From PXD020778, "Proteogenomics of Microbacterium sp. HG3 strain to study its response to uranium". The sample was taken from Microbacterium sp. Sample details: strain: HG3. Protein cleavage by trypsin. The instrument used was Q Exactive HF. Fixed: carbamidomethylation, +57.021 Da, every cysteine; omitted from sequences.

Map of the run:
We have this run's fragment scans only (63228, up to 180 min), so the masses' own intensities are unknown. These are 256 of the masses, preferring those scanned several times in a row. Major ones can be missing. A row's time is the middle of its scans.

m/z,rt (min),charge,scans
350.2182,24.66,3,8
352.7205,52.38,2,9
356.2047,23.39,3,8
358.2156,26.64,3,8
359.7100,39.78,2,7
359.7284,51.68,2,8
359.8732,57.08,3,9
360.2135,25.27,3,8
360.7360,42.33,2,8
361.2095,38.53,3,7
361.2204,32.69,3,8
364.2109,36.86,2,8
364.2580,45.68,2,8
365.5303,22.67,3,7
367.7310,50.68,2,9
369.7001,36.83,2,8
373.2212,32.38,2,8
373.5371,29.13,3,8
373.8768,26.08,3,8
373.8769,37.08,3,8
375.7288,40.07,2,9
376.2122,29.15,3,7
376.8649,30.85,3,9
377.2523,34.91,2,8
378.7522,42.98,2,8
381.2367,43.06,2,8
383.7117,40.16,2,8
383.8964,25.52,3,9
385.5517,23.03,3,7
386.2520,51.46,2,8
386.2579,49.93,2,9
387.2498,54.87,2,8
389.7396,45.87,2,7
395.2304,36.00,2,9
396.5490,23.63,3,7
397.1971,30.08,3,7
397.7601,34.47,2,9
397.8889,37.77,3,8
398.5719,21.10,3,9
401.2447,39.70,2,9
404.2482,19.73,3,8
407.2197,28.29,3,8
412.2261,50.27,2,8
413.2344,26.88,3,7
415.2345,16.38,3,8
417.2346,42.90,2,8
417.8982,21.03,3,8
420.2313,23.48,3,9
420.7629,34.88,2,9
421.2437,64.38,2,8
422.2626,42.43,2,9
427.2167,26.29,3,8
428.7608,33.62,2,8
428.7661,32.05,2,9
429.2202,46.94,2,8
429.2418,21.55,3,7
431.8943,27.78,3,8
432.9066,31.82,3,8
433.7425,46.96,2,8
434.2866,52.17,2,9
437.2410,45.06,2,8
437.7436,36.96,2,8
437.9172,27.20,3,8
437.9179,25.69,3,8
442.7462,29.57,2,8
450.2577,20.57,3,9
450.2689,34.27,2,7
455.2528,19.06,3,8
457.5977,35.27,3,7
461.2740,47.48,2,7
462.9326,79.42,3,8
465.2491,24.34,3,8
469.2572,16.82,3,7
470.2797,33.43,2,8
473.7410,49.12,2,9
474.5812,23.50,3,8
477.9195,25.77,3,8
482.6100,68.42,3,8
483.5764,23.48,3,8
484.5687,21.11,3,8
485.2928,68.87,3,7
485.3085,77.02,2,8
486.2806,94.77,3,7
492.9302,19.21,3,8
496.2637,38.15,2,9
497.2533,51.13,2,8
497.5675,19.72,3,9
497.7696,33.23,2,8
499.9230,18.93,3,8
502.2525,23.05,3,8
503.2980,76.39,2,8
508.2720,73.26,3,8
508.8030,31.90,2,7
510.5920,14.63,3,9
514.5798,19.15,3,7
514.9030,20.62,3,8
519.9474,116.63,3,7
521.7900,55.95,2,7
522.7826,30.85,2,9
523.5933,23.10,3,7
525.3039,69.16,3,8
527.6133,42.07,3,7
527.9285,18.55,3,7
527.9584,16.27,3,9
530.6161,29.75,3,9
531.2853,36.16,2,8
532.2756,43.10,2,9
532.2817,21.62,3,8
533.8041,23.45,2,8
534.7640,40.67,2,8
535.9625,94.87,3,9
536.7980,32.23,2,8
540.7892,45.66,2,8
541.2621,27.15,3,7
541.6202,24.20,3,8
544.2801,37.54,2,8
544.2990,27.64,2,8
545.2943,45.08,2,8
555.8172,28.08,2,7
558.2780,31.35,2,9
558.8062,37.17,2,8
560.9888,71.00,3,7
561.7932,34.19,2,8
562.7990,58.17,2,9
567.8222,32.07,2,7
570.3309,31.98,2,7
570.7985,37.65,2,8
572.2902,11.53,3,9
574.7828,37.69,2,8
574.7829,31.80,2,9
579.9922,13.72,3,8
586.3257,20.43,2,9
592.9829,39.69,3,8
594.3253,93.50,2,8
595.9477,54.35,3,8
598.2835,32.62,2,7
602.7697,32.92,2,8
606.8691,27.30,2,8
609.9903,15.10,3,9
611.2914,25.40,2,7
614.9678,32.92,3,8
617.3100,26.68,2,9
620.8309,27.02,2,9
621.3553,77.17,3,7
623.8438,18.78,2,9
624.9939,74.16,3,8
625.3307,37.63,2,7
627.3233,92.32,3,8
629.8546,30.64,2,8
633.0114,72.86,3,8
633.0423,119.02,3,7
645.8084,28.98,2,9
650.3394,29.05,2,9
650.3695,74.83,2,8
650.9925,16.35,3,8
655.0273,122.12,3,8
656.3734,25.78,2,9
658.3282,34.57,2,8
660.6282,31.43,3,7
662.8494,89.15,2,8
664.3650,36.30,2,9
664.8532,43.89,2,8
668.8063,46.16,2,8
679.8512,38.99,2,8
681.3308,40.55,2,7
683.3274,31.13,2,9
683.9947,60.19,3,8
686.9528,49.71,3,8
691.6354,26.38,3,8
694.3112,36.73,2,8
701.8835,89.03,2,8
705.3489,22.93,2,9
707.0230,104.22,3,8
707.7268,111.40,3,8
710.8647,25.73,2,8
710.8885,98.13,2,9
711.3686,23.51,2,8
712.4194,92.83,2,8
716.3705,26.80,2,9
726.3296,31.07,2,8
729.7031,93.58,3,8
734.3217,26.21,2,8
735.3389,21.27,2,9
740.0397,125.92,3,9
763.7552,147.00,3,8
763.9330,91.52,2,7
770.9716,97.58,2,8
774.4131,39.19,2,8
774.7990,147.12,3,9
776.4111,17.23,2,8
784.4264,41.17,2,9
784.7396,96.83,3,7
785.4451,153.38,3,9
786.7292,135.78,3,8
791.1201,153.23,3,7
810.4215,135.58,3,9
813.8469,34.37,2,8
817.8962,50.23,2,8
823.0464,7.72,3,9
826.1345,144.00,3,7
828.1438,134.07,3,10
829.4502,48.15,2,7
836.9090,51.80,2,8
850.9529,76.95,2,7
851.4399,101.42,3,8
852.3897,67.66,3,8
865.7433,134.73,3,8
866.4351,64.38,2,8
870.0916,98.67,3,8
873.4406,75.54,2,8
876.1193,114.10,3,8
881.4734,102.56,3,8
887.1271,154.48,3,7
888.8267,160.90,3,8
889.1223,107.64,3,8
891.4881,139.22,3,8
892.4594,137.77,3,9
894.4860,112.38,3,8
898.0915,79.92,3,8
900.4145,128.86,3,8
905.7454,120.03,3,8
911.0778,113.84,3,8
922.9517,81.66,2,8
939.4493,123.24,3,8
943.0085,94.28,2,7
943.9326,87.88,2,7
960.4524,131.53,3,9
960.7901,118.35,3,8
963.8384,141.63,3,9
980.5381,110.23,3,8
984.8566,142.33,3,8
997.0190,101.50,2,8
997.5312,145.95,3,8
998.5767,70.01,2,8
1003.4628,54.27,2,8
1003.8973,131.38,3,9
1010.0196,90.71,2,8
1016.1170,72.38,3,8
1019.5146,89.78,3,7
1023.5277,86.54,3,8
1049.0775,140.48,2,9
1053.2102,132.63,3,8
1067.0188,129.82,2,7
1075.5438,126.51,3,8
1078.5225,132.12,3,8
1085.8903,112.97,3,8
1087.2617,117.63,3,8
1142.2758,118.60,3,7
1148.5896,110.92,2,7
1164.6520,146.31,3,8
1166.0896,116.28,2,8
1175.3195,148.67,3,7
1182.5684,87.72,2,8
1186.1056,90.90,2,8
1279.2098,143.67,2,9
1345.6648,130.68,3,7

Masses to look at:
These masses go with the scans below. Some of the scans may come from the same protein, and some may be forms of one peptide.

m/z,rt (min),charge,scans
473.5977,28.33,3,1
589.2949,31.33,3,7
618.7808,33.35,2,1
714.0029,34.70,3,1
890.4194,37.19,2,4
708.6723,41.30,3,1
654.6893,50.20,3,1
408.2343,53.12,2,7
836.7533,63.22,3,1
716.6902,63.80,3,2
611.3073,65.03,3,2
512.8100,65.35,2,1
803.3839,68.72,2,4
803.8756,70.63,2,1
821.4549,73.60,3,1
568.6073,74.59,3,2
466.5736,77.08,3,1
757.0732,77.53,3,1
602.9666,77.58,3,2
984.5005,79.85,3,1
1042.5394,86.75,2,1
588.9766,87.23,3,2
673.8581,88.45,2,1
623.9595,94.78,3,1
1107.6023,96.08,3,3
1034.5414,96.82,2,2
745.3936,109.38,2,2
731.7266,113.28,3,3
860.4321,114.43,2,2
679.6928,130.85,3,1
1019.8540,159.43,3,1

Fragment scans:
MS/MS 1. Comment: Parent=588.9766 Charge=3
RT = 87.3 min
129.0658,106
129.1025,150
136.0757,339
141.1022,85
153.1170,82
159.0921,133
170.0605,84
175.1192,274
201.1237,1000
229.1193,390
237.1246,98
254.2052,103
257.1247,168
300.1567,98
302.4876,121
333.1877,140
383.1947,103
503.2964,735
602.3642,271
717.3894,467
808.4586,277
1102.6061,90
Identified fragments:
201.1237	a2
503.2964	y5
717.3894	y7
229.1193	b2
136.0757	Y immonium
175.1192	y1
602.3642	y6
333.1877	y3
129.0658	GA internal
383.1947	b4-H2O
300.1567	b3
Best candidate: DIATYVGSGAIDVGITGR [fairly confident, 85%] / DIATYVGSGALDVGITGR [doubtful, 5%]
Protein: ATP phosphoribosyltransferase (hisG, A0A4Y4B9A8, Microbacterium maritypicum)

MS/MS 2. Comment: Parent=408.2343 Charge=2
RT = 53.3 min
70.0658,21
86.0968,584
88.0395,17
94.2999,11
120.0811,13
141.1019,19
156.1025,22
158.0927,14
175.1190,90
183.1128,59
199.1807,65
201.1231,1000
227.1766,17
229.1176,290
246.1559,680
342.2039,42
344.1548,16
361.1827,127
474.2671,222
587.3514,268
Identified fragments:
201.1231	a2
246.1559	y2
86.0968	L/I immonium
229.1176	b2
587.3514	y5
474.2671	y4
361.1827	y3
175.1190	y1
199.1807	LL-CO internal
342.2039	b3
88.0395	a1
227.1766	LL internal
344.1548	y3-NH3
158.0927	y1-NH3
Best candidate: DLLLDAR [confident, 99%]
Protein: ATP phosphoribosyltransferase (hisG, A0A4Y4B9A8, Microbacterium maritypicum)

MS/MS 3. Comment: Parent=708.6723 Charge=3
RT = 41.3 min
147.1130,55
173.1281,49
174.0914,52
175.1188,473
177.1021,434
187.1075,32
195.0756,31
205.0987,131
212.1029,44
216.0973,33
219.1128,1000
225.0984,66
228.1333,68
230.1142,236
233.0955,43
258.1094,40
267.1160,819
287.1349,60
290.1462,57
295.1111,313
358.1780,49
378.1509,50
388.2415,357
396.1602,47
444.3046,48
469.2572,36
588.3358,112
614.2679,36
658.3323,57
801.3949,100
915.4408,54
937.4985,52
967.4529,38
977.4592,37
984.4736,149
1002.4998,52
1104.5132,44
Identified fragments:
267.1160	a2
175.1188	y1
388.2415	y3
295.1111	b2
230.1142	TQ internal
984.4736	y9-NH3
205.0987	MT-CO internal
287.1349	TQG internal
658.3323	y12^2+
915.4408	y17^2+
378.1509	b3-H2O
396.1602	b3
212.1029	TQ-H2O internal
233.0955	MT internal
258.1094	AAD internal
216.0973	SQ internal
187.1075	VS internal
Best candidate: YMTQGIDVSQPVCAADGRR [fairly confident, 90%]

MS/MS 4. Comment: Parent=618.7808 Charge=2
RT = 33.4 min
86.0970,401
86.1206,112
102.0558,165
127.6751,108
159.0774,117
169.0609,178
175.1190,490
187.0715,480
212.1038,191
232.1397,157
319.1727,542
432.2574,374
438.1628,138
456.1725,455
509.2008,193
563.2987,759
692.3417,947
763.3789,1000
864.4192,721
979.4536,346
Identified fragments:
763.3789	y7
692.3417	y6
563.2987	y5
864.4192	y8
319.1727	y3
175.1190	y1
187.0715	b2
456.1725	b5-H2O
86.0970	L/I immonium
432.2574	y4
979.4536	y9
169.0609	b2-H2O
102.0558	a1
232.1397	y2
159.0774	a2
Best candidate: EGADTAEMLSGR [confident, 99%]
Protein: UvrABC system protein B (uvrB, A0AAJ5VDQ9, Microbacterium maritypicum)

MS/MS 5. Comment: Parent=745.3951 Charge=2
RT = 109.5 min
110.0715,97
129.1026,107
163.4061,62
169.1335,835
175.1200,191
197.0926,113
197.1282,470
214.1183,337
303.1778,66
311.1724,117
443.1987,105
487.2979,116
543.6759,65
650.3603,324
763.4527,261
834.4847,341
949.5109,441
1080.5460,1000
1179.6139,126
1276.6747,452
Identified fragments:
1080.5460	y10
169.1335	PV-CO internal
197.1282	PV internal
1276.6747	y12
949.5109	y9
834.4847	y8
214.1183	b2
650.3603	y6
763.4527	y7
175.1200	y1
1179.6139	y11
311.1724	b3
487.2979	y5
197.0926	b2-NH3
443.1987	PVMD internal
303.1778	y3
Best candidate: VNPVMDALYALGAR [confident, 99%]
Protein: ATP phosphoribosyltransferase (hisG, A0A4Y4B9A8, Microbacterium maritypicum)

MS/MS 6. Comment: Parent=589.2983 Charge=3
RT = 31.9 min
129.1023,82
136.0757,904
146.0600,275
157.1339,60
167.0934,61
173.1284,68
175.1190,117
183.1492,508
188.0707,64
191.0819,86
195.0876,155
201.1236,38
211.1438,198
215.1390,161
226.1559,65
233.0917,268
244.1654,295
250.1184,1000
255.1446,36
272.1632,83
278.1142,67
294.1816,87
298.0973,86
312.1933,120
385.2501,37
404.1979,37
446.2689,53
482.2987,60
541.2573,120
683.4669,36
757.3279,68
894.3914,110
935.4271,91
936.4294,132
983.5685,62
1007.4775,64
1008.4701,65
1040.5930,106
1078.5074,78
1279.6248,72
Identified fragments:
250.1184	a2
136.0757	Y immonium
183.1492	PI-CO internal
244.1654	y2
211.1438	PI internal
215.1390	IT internal
312.1933	PIT internal
541.2573	y4
894.3914	y7
294.1816	PIT-H2O internal
298.0973	HC internal
272.1632	TVA internal
129.1023	y1-H2O
1078.5074	y9
173.1284	TV-CO internal
757.3279	y6
278.1142	b2
226.1559	y2-H2O
1007.4775	y8
482.2987	PITVA internal
201.1236	TV internal
404.1979	y3
Best candidate: NYPITVALHTDHCPK [fairly confident, 90%]
Protein: Fructose-bisphosphate aldolase (fba, A0A4Y4B516, Microbacterium maritypicum)

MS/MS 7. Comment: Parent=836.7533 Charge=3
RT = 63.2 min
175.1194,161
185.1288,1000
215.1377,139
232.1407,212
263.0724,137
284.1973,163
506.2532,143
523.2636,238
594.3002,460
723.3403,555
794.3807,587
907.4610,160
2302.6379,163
Identified fragments:
185.1288	b2
794.3807	y8
723.3403	y7
594.3002	y6
523.2636	y5
232.1407	y2
284.1973	b3
175.1194	y1
907.4610	y9
263.0724	DM[Oxidation] internal
Best candidate: IAVPNKGSLSETAADM[Oxidation]LAEAGYAGR [fairly confident, 90%]
Protein: ATP phosphoribosyltransferase (hisG, A0A4Y4B9A8, Microbacterium maritypicum)

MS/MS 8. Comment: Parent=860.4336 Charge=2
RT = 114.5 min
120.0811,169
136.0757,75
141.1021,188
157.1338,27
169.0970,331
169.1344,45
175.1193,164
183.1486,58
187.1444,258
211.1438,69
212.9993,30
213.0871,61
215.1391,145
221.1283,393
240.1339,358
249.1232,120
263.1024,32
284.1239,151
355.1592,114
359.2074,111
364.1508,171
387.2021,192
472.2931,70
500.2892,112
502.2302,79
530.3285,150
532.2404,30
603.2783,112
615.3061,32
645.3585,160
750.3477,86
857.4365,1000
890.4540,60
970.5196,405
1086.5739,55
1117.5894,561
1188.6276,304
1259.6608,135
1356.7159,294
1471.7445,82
Identified fragments:
857.4365	y7
1117.5894	y9
970.5196	y8
221.1283	a2
240.1339	PAA internal
169.0970	PA internal
1188.6276	y10
1356.7159	y12
387.2021	PAAF internal
141.1021	PA-CO internal
364.1508	b3
120.0811	F immonium
175.1193	y1
645.3585	y5
284.1239	DPA internal
530.3285	y4
1259.6608	y11
249.1232	b2
355.1592	DPAA internal
500.2892	PAAFL internal
603.2783	b6
750.3477	b7
1471.7445	y13
211.1438	LP internal
213.0871	DP internal
183.1486	LP-CO internal
263.1024	FD internal
532.2404	b5
Best candidate: TFDPAAFLPDDLLER [confident, 99%]

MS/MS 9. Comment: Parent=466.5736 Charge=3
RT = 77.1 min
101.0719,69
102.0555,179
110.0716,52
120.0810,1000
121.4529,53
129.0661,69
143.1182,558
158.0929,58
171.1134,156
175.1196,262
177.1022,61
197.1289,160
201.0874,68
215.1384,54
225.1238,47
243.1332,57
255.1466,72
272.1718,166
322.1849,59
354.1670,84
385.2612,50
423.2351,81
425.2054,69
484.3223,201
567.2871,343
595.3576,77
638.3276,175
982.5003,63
Identified fragments:
120.0810	F immonium
143.1182	LG-CO internal
567.2871	y5
175.1196	y1
102.0555	a1
638.3276	y6
171.1134	LG internal
354.1670	b3-H2O
423.2351	y3
129.0661	AG internal
101.0719	AG-CO internal
425.2054	b4-H2O
201.0874	EA internal
322.1849	y2
158.0929	y1-NH3
243.1332	b2
215.1384	a2
225.1238	b2-H2O
Best candidate: EIEALGFAGSTFR [confident, 99%]
Protein: ATP phosphoribosyltransferase (hisG, A0A4Y4B9A8, Microbacterium maritypicum)

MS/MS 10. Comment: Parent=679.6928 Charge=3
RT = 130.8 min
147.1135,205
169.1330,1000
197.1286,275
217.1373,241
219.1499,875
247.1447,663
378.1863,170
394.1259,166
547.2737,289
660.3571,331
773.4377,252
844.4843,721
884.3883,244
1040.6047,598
Identified fragments:
169.1330	PV-CO internal
219.1499	a2
844.4843	y8
247.1447	b2
1040.6047	y10
660.3571	y6
547.2737	y5
197.1286	PV internal
773.4377	y7
884.3883	b7
147.1135	y1
378.1863	b3
394.1259	DYD internal
Best candidate: FVMIDYDLPVALLDDAVK [confident, 99%]
Protein: ATP phosphoribosyltransferase (hisG, A0A4Y4B9A8, Microbacterium maritypicum)

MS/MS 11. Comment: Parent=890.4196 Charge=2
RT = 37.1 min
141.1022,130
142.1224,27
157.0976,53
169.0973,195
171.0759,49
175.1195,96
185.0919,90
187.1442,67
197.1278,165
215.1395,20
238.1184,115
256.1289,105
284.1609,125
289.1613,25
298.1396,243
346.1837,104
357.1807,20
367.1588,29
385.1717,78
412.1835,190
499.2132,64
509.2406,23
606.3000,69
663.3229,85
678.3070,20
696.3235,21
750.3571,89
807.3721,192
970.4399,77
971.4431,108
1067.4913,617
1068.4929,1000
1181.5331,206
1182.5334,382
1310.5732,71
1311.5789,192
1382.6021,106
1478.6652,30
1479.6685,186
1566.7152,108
Identified fragments:
1067.4913	y10
298.1396	PAE internal
1181.5331	y11
807.3721	y8
412.1835	PAEN internal
197.1278	b2-H2O
284.1609	b3-H2O
238.1184	SPA-H2O internal
256.1289	SPA internal
346.1837	y3
175.1195	y1
750.3571	y7
663.3229	y6
385.1717	SPAE internal
970.4399	y9
1310.5732	y12
606.3000	y5
187.1442	a2
1478.6652	y14
289.1613	y2
509.2406	y4
696.3235	b7-NH3
215.1395	b2
Best candidate: LTSPAENPYGSGPYGNR [confident, 99%]
Protein: dCTP deaminase, dUMP-forming (dcd, A0A4Y4B928, Microbacterium maritypicum)

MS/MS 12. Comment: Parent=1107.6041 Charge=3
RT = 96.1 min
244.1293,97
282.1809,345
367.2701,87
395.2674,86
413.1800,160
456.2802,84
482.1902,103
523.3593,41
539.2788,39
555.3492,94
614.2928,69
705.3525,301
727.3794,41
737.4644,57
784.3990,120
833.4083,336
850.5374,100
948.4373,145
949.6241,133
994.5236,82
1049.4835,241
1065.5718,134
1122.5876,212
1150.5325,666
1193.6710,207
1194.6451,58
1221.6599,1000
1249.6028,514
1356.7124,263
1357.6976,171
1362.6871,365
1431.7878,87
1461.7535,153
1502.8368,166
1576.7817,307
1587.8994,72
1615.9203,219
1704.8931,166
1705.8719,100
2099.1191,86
Identified fragments: no ion series assigned
Best candidate: unknown

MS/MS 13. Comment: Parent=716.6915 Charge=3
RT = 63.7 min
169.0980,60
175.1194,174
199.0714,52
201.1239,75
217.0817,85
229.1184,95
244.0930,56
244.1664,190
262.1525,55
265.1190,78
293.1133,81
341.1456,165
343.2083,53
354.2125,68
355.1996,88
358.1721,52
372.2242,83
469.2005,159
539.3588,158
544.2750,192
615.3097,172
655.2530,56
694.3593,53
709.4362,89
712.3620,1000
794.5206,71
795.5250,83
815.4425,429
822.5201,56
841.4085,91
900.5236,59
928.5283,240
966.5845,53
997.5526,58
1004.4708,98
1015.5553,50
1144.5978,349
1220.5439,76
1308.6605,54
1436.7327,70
Identified fragments:
712.3620	y7
815.4425	b7
1144.5978	b10
928.5283	b8
544.2750	y5
244.1664	y2
615.3097	y6
341.1456	DQP internal
1004.4708	y9
229.1184	EV internal
841.4085	y8
355.1996	y3-NH3
217.0817	SE internal
372.2242	y3
293.1133	EY internal
265.1190	EY-CO internal
1220.5439	y11
201.1239	IS internal
354.2125	y3-H2O
169.0980	b2-H2O
997.5526	b9-H2O
244.0930	DQ internal
694.3593	y7-H2O
343.2083	b3
199.0714	SE-H2O internal
1015.5553	b9
Best candidate: SVRPFEVISEYEPAGDQPK [confident, 99%]
Protein: UvrABC system protein B (uvrB, A0AAJ5VDQ9, Microbacterium maritypicum)

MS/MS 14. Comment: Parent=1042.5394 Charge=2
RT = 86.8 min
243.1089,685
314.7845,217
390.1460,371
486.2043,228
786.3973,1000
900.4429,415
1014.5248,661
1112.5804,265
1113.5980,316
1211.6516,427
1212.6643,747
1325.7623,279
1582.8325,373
Identified fragments:
786.3973	y8
243.1089	b3
1211.6516	y12
900.4429	y9
390.1460	b4
1112.5804	y11
486.2043	b5-NH3
Best candidate: NGAM[Oxidation]LGEAIVVLNPDAADGLK [fairly confident, 90%]

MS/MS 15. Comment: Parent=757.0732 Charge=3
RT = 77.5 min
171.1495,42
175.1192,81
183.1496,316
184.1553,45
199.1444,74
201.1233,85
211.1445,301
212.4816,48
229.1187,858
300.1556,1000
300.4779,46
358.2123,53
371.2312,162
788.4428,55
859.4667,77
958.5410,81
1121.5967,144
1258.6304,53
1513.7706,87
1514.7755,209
Identified fragments:
300.1556	b3
229.1187	b2
183.1496	PI-CO internal
211.1445	PI internal
1121.5967	y10
1513.7706	y14
201.1233	a2
175.1192	y1
958.5410	y9
859.4667	y8
358.2123	PIF internal
184.1553	PI-CO internal M+1
Best candidate: LDAVPIFPASHYVAGTDVIQR [fairly confident, 90%]
Protein: UvrABC system protein B (uvrB, A0AAJ5VDQ9, Microbacterium maritypicum)

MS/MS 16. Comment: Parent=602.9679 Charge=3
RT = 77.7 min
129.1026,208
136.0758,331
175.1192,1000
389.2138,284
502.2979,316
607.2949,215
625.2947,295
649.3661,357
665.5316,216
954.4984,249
Identified fragments:
175.1192	y1
649.3661	y5
502.2979	y4
625.2947	b6
389.2138	y3
954.4984	y8
Best candidate: LAHSTDPMTGFFLVDR [fairly confident, 90%]

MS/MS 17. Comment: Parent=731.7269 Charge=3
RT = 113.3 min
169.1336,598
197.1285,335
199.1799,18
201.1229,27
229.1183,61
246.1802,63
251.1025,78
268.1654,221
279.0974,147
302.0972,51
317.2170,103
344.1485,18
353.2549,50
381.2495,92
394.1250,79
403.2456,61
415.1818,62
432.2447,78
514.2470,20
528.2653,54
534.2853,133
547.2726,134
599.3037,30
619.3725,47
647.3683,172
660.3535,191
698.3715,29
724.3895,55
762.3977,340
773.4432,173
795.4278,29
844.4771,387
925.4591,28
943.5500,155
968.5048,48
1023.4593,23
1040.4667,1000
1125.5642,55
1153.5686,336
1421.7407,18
Against scan 10, the neutral mass is about 156.10 Da heavier. Recurring here: that scan's y5, y6, y7 and y8. Shifted by that mass: scan 10's b2 to 403.2456 (b3 here), b3 to 534.2853 (b4 here).
Identified fragments:
169.1336	PV-CO internal
844.4771	y8
762.3977	b6
1153.5686	b9
197.1285	PV internal
268.1654	PVA internal
660.3535	y6
773.4432	y7
647.3683	b5
943.5500	y9
279.0974	DY internal
547.2726	y5
534.2853	b4
317.2170	y3
381.2495	LPVA internal
394.1250	DYD internal
251.1025	DY-CO internal
432.2447	y4
246.1802	y2
415.1818	LDDA internal
229.1183	ID internal
403.2456	b3
302.0972	DDA internal
619.3725	a5
925.4591	b7
201.1229	ID-CO internal
1023.4593	b8-NH3
Best candidate: RFVMIDYDLPVALLDDAVK [confident, 99%]
Protein: ATP phosphoribosyltransferase (hisG, A0A4Y4B9A8, Microbacterium maritypicum)

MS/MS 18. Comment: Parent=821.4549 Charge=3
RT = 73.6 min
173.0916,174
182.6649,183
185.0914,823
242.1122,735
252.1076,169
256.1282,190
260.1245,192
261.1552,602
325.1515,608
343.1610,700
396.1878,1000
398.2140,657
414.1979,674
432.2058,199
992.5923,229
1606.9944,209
Identified fragments:
242.1122	b3-H2O
343.1610	b4-H2O
414.1979	b5-H2O
398.2140	y3
261.1552	y2
992.5923	y9
432.2058	b5
260.1245	b3
173.0916	AT internal
252.1076	HN internal
Best candidate: SATTAWLVEQVQRPTLVLAHNK [tentative, 60%]
Protein: UvrABC system protein B (uvrB, A0AAJ5VDQ9, Microbacterium maritypicum), if the peptide is right

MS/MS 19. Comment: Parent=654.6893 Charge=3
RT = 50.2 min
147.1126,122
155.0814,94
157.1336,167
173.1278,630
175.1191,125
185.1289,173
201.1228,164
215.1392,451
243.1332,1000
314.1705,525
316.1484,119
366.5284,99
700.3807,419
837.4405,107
Identified fragments:
243.1332	b2
314.1705	b3
215.1392	a2
700.3807	y6
185.1289	AL internal
157.1336	AL-CO internal
175.1191	y1
837.4405	y7
155.0814	PG internal
Best candidate: LEALATSPGVSVHPLPM[Oxidation]AR [fairly confident, 90%]

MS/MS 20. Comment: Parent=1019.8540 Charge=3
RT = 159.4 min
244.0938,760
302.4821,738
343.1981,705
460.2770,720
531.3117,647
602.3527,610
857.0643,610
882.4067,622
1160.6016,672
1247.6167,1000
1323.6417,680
Identified fragments:
1247.6167	y12
244.0938	QD internal
460.2770	y4
343.1981	b4
1323.6417	b14-H2O
1160.6016	y11
531.3117	y5
602.3527	y6
Best candidate: TGIAAEGAQQLEATIQDLSDQMLAAAAELK [tentative, 60%]
Protein: UvrABC system protein B (uvrB, A0AAJ5VDQ9, Microbacterium maritypicum), if the peptide is right

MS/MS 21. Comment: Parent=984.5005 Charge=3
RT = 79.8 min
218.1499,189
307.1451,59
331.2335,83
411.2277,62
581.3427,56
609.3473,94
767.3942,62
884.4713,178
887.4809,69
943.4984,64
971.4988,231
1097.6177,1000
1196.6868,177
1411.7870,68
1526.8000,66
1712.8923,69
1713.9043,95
Identified fragments:
1097.6177	y10
971.4988	b9
218.1499	y2
884.4713	b8
1196.6868	y11
1713.9043	y16 M+1
609.3473	b6
331.2335	y3
887.4809	y8
1712.8923	y16
1411.7870	y14
1526.8000	y15
Best candidate: AGRNPIFQSHMWDGSAVPLAENIEIAK [fairly confident, 90%]
Protein: Fructose-bisphosphate aldolase (fba, A0A4Y4B516, Microbacterium maritypicum)

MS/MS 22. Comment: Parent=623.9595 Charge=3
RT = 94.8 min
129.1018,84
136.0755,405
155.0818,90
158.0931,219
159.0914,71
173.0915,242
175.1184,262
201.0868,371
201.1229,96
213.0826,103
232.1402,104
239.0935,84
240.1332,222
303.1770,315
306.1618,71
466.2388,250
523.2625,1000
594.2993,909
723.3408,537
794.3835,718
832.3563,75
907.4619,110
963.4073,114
Against scan 7, this peptide measures about 638.38 Da lighter. Shared peaks include scan 7's y1, y2, y5, y6, y7, y8 and y9.
Identified fragments:
523.2625	y5
594.2993	y6
794.3835	y8
723.3408	y7
136.0755	Y immonium
201.0868	AE internal
303.1770	y3
175.1184	y1
466.2388	y4
173.0915	TA internal
240.1332	b3-H2O
158.0931	y1-NH3
963.4073	b10
907.4619	y9
232.1402	y2
201.1229	SL internal
155.0818	TA-H2O internal
Best candidate: GSLSETAADMLAEAGYAGR [confident, 99%]
Protein: ATP phosphoribosyltransferase (hisG, A0A4Y4B9A8, Microbacterium maritypicum)

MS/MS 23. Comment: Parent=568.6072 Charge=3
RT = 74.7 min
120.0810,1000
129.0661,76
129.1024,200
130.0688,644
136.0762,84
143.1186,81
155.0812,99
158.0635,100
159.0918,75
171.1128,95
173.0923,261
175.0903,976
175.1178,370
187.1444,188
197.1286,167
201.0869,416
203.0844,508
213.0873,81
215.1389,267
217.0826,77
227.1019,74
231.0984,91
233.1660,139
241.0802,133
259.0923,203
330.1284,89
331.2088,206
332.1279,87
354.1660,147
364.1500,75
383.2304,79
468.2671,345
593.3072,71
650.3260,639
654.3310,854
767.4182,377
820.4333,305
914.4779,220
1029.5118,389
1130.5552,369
Identified fragments:
120.0810	F immonium
175.0903	a2
654.3310	y6
203.0844	b2
201.0869	AE internal
1029.5118	y9
767.4182	y7
175.1178	y1
1130.5552	y10
468.2671	y4
215.1389	LT internal
173.0923	AE-CO internal
914.4779	y8
331.2088	y3
259.0923	EE internal
187.1444	LT-CO internal
197.1286	LT-H2O internal
241.0802	EE-H2O internal
171.1128	LG internal
231.0984	EE-CO internal
330.1284	AEE internal
332.1279	b3
143.1186	LG-CO internal
217.0826	TD internal
364.1500	TDF internal
Best candidate: MAEELTDFLGEHGVR [confident, 99%]
Protein: UvrABC system protein B (uvrB, A0AAJ5VDQ9, Microbacterium maritypicum)

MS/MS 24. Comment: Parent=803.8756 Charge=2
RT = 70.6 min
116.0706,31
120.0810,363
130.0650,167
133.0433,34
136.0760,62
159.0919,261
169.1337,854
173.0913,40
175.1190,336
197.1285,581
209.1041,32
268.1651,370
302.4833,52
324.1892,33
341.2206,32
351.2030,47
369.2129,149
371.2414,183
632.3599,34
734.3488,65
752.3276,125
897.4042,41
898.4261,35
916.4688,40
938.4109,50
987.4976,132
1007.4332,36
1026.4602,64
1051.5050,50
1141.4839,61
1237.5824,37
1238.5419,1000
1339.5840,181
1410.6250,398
Identified fragments:
1238.5419	y10
169.1337	a2
197.1285	b2
1410.6250	y12
268.1651	b3
175.1190	y1
1339.5840	y11
369.2129	b4
734.3488	y6
1026.4602	y8
136.0760	Y immonium
1141.4839	y9
351.2030	b4-H2O
897.4042	y7
173.0913	AT internal
341.2206	a4
Best candidate: PVATPDQ[Deamidated]YAEMLDR [confident, 99%]
Protein: Fructose-bisphosphate aldolase (fba, A0A4Y4B516, Microbacterium maritypicum)

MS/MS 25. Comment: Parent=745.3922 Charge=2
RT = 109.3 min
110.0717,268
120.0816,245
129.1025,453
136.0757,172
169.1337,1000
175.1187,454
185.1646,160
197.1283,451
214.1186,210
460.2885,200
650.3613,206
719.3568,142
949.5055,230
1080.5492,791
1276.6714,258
Same precursor as scan 5 and at about the same time. The peaks in common include that scan's b2, y1, y6, y9, y10 and y12.
Identified fragments:
169.1337	PV-CO internal
1080.5492	y10
175.1187	y1
197.1283	PV internal
1276.6714	y12
949.5055	y9
214.1186	b2
650.3613	y6
136.0757	Y immonium
Best candidate: VNPVMDALYALGAR [fairly confident, 90%]
Protein: ATP phosphoribosyltransferase (hisG, A0A4Y4B9A8, Microbacterium maritypicum)

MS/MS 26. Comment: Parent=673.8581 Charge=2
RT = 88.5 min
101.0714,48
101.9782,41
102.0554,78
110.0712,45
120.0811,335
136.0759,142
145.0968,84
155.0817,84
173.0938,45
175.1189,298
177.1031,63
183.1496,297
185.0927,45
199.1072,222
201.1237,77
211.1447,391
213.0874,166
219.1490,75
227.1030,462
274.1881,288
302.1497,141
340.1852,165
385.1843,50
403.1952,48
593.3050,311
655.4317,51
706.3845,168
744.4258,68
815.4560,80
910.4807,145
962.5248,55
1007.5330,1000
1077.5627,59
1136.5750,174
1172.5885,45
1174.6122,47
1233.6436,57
Identified fragments:
1007.5330	y9
227.1030	PE internal
211.1447	b2
120.0811	F immonium
593.3050	y5
175.1189	y1
183.1496	a2
199.1072	PE-CO internal
1136.5750	y10
706.3845	y6
340.1852	b3
910.4807	y8
302.1497	PGF internal
155.0817	PG internal
102.0554	E immonium
Best candidate: LPEPGFIGVFDR [confident, 99%]

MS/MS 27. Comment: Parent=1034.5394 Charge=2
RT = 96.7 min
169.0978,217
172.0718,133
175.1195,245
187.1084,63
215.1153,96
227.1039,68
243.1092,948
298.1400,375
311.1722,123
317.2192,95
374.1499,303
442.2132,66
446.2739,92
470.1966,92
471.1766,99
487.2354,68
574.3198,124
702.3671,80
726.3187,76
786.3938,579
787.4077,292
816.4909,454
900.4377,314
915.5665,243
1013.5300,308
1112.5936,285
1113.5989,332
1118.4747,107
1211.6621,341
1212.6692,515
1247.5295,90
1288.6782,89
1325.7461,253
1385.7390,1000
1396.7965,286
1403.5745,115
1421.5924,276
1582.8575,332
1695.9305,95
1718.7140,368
Relative to scan 14, this peptide measures about 16.00 Da lighter. The peaks in common include that scan's b3, y8, y9, y11 and y12. Moved by the same mass: that scan's b4 to 374.1499.
Identified fragments:
243.1092	b3
786.3938	y8
1211.6621	y12
1113.5989	y11 M+1
900.4377	y9
1013.5300	y10
374.1499	b4
1112.5936	y11
172.0718	b2
574.3198	y6
215.1153	a3
317.2192	y3
726.3187	b8-H2O
487.2354	b5
Best candidate: NGAMLGEAIVVLNPDAADGLK [confident, 99%]

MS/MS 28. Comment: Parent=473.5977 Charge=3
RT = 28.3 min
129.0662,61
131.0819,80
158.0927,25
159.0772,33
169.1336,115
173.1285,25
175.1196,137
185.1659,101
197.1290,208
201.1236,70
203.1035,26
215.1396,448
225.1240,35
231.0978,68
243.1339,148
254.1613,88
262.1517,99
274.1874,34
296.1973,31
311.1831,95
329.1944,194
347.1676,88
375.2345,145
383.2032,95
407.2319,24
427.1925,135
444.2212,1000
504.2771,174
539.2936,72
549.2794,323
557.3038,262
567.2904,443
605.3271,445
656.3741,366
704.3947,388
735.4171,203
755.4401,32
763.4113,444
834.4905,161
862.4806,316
Identified fragments:
444.2212	y4
763.4113	b7
567.2904	b5
656.3741	y6
549.2794	b5-H2O
862.4806	b8
557.3038	y5
197.1290	PV internal
735.4171	a7
834.4905	y8-H2O
427.1925	y4-NH3
169.1336	PV-CO internal
311.1831	PGR internal
383.2032	b3
347.1676	y3
254.1613	b2
539.2936	y5-H2O
755.4401	y7
296.1973	PVV internal
Best candidate: RPEPSPVVLPGRD [confident, 99%]

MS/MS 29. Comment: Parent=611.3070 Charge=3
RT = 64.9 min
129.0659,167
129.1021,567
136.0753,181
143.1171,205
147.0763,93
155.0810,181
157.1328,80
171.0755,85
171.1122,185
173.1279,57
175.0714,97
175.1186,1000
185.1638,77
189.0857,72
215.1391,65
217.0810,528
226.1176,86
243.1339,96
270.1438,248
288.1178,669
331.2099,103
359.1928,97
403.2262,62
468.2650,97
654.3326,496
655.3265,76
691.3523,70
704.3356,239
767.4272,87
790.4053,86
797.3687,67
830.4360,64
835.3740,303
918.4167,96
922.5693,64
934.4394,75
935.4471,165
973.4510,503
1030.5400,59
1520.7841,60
Compared with scan 23, the neutral mass is about 128.10 Da heavier. The peaks in common include that scan's y1, y3, y4, y6 and y7.
Identified fragments:
175.1186	y1
654.3326	y6
331.2099	y3
468.2650	y4
918.4167	b8
767.4272	y7
Best candidate: KMAEELTDFLGEHGVR [fairly confident, 90%]
Protein: UvrABC system protein B (uvrB, A0AAJ5VDQ9, Microbacterium maritypicum)

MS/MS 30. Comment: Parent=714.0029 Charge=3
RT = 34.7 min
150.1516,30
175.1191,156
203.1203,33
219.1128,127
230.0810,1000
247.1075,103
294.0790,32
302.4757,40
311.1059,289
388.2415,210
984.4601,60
Relative to scan 3, the neutral mass is about 15.99 Da heavier. Shared peaks include scan 3's y1 and y3. Moved by the same mass: scan 3's b2 to 311.1059.
Identified fragments:
311.1059	b2
388.2415	y3
175.1191	y1
247.1075	b2-CH4SO
984.4601	y9-NH3
Best candidate: YM[Oxidation]TQGIDVSQPVCAADGRR [tentative, 60%]

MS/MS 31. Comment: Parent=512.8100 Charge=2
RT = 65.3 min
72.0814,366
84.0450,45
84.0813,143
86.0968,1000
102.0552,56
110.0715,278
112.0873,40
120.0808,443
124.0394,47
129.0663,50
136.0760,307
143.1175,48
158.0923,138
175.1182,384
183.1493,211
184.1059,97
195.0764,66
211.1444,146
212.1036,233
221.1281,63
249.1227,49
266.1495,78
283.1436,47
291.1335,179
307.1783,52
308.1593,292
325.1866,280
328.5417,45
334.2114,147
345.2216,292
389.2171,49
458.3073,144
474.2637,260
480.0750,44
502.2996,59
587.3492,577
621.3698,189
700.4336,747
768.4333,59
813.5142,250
Identified fragments:
86.0968	L/I immonium
700.4336	y6
587.3492	y5
175.1182	y1
308.1593	b3-NH3
345.2216	y3
325.1866	b3
474.2637	y4
813.5142	y7
212.1036	b2
183.1493	PL-CO internal
211.1444	PL internal
158.0923	y1-NH3
184.1059	a2
195.0764	b2-NH3
102.0552	E immonium
307.1783	b3-H2O
84.0450	E-H2O immonium
112.0873	R-NH3 immonium
Best candidate: NPLILEGLR [confident, 99%]

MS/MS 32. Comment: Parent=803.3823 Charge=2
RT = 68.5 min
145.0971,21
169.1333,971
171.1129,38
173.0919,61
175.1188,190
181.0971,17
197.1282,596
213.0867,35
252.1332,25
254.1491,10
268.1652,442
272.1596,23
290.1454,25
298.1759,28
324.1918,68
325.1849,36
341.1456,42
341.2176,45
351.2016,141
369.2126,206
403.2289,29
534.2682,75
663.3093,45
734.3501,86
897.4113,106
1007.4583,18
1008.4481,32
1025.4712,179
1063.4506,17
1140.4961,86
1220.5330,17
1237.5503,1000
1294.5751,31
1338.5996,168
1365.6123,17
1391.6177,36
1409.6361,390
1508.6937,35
Relative to scan 24, this peptide measures about 0.99 Da lighter. Shared peaks include that scan's b2, b3, b4, y1, y6 and y7. Shifted by that mass: scan 24's y8 to 1025.4712, y9 to 1140.4961, y10 to 1237.5503, y11 to 1338.5996, y12 to 1409.6361.
Identified fragments:
1237.5503	y10
169.1333	a2
197.1282	b2
268.1652	b3
1409.6361	y12
369.2126	b4
175.1188	y1
1025.4712	y8
1338.5996	y11
351.2016	b4-H2O
897.4113	y7
1140.4961	y9
734.3501	y6
534.2682	y4
173.0919	AT internal
341.2176	a4
663.3093	y5
341.1456	PDQ internal
171.1129	VA internal
1391.6177	y12-H2O
213.0867	PD internal
1508.6937	y13
1008.4481	y8-NH3
403.2289	y3
290.1454	y2
272.1596	VAT internal
145.0971	AT-CO internal
1007.4583	y8-H2O
1220.5330	y10-NH3
254.1491	VAT-H2O internal
Best candidate: PVATPDQYAEMLDR [confident, 99%]
Protein: Fructose-bisphosphate aldolase (fba, A0A4Y4B516, Microbacterium maritypicum)

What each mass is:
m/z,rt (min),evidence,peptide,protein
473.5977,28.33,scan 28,RPEPSPVVLPGRD,-
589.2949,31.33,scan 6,NYPITVALHTDHCPK,fba
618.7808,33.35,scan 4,EGADTAEMLSGR,uvrB
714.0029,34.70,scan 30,YM[Oxidation]TQGIDVSQPVCAADGRR (uncertain),-
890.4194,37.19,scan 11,LTSPAENPYGSGPYGNR,dcd
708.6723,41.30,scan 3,YMTQGIDVSQPVCAADGRR,-
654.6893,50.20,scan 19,LEALATSPGVSVHPLPM[Oxidation]AR,-
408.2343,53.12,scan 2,DLLLDAR,hisG
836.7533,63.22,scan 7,IAVPNKGSLSETAADM[Oxidation]LAEAGYAGR,hisG
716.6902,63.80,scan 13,SVRPFEVISEYEPAGDQPK,uvrB
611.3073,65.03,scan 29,KMAEELTDFLGEHGVR,uvrB
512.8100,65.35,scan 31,NPLILEGLR,-
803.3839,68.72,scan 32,PVATPDQYAEMLDR,fba
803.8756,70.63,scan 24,PVATPDQ[Deamidated]YAEMLDR,fba
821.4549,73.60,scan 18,SATTAWLVEQVQRPTLVLAHNK (uncertain),"uvrB, if the peptide is right"
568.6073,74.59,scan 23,MAEELTDFLGEHGVR,uvrB
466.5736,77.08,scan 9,EIEALGFAGSTFR,hisG
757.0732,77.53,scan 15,LDAVPIFPASHYVAGTDVIQR,uvrB
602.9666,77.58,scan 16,LAHSTDPMTGFFLVDR,-
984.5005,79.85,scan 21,AGRNPIFQSHMWDGSAVPLAENIEIAK,fba
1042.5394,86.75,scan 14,NGAM[Oxidation]LGEAIVVLNPDAADGLK,-
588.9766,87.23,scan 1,DIATYVGSGAIDVGITGR,hisG
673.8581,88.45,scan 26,LPEPGFIGVFDR,-
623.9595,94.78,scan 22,GSLSETAADMLAEAGYAGR,hisG
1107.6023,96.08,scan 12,no label,-
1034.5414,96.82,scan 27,NGAMLGEAIVVLNPDAADGLK,-
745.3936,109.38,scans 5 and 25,VNPVMDALYALGAR,hisG
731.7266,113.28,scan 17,RFVMIDYDLPVALLDDAVK,hisG
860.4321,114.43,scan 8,TFDPAAFLPDDLLER,-
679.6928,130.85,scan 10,FVMIDYDLPVALLDDAVK,hisG
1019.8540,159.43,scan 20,TGIAAEGAQQLEATIQDLSDQMLAAAAELK (uncertain),"uvrB, if the peptide is right"

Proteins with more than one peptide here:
- Scans 1, 2, 5, 7, 9, 10, 17, 22 and 25: 8 peptides of ATP phosphoribosyltransferase (hisG, A0A4Y4B9A8, Microbacterium maritypicum). These scans cover residues 4-28, 52-76, 82-94, 207-225 and 255-268 of its 280 residues.
- Scans 4, 13, 15, 23 and 29: 5 peptides of UvrABC system protein B (uvrB, A0AAJ5VDQ9, Microbacterium maritypicum). These scans cover residues 6-24, 242-262, 460-475 and 606-617 of its 690 residues. Scans 18 and 20 may belong here too.
- Scans 6, 21, 24 and 32: 3 peptides of Fructose-bisphosphate aldolase (fba, A0A4Y4B516, Microbacterium maritypicum). These scans cover residues 2-15, 85-99 and 119-145 of its 342 residues.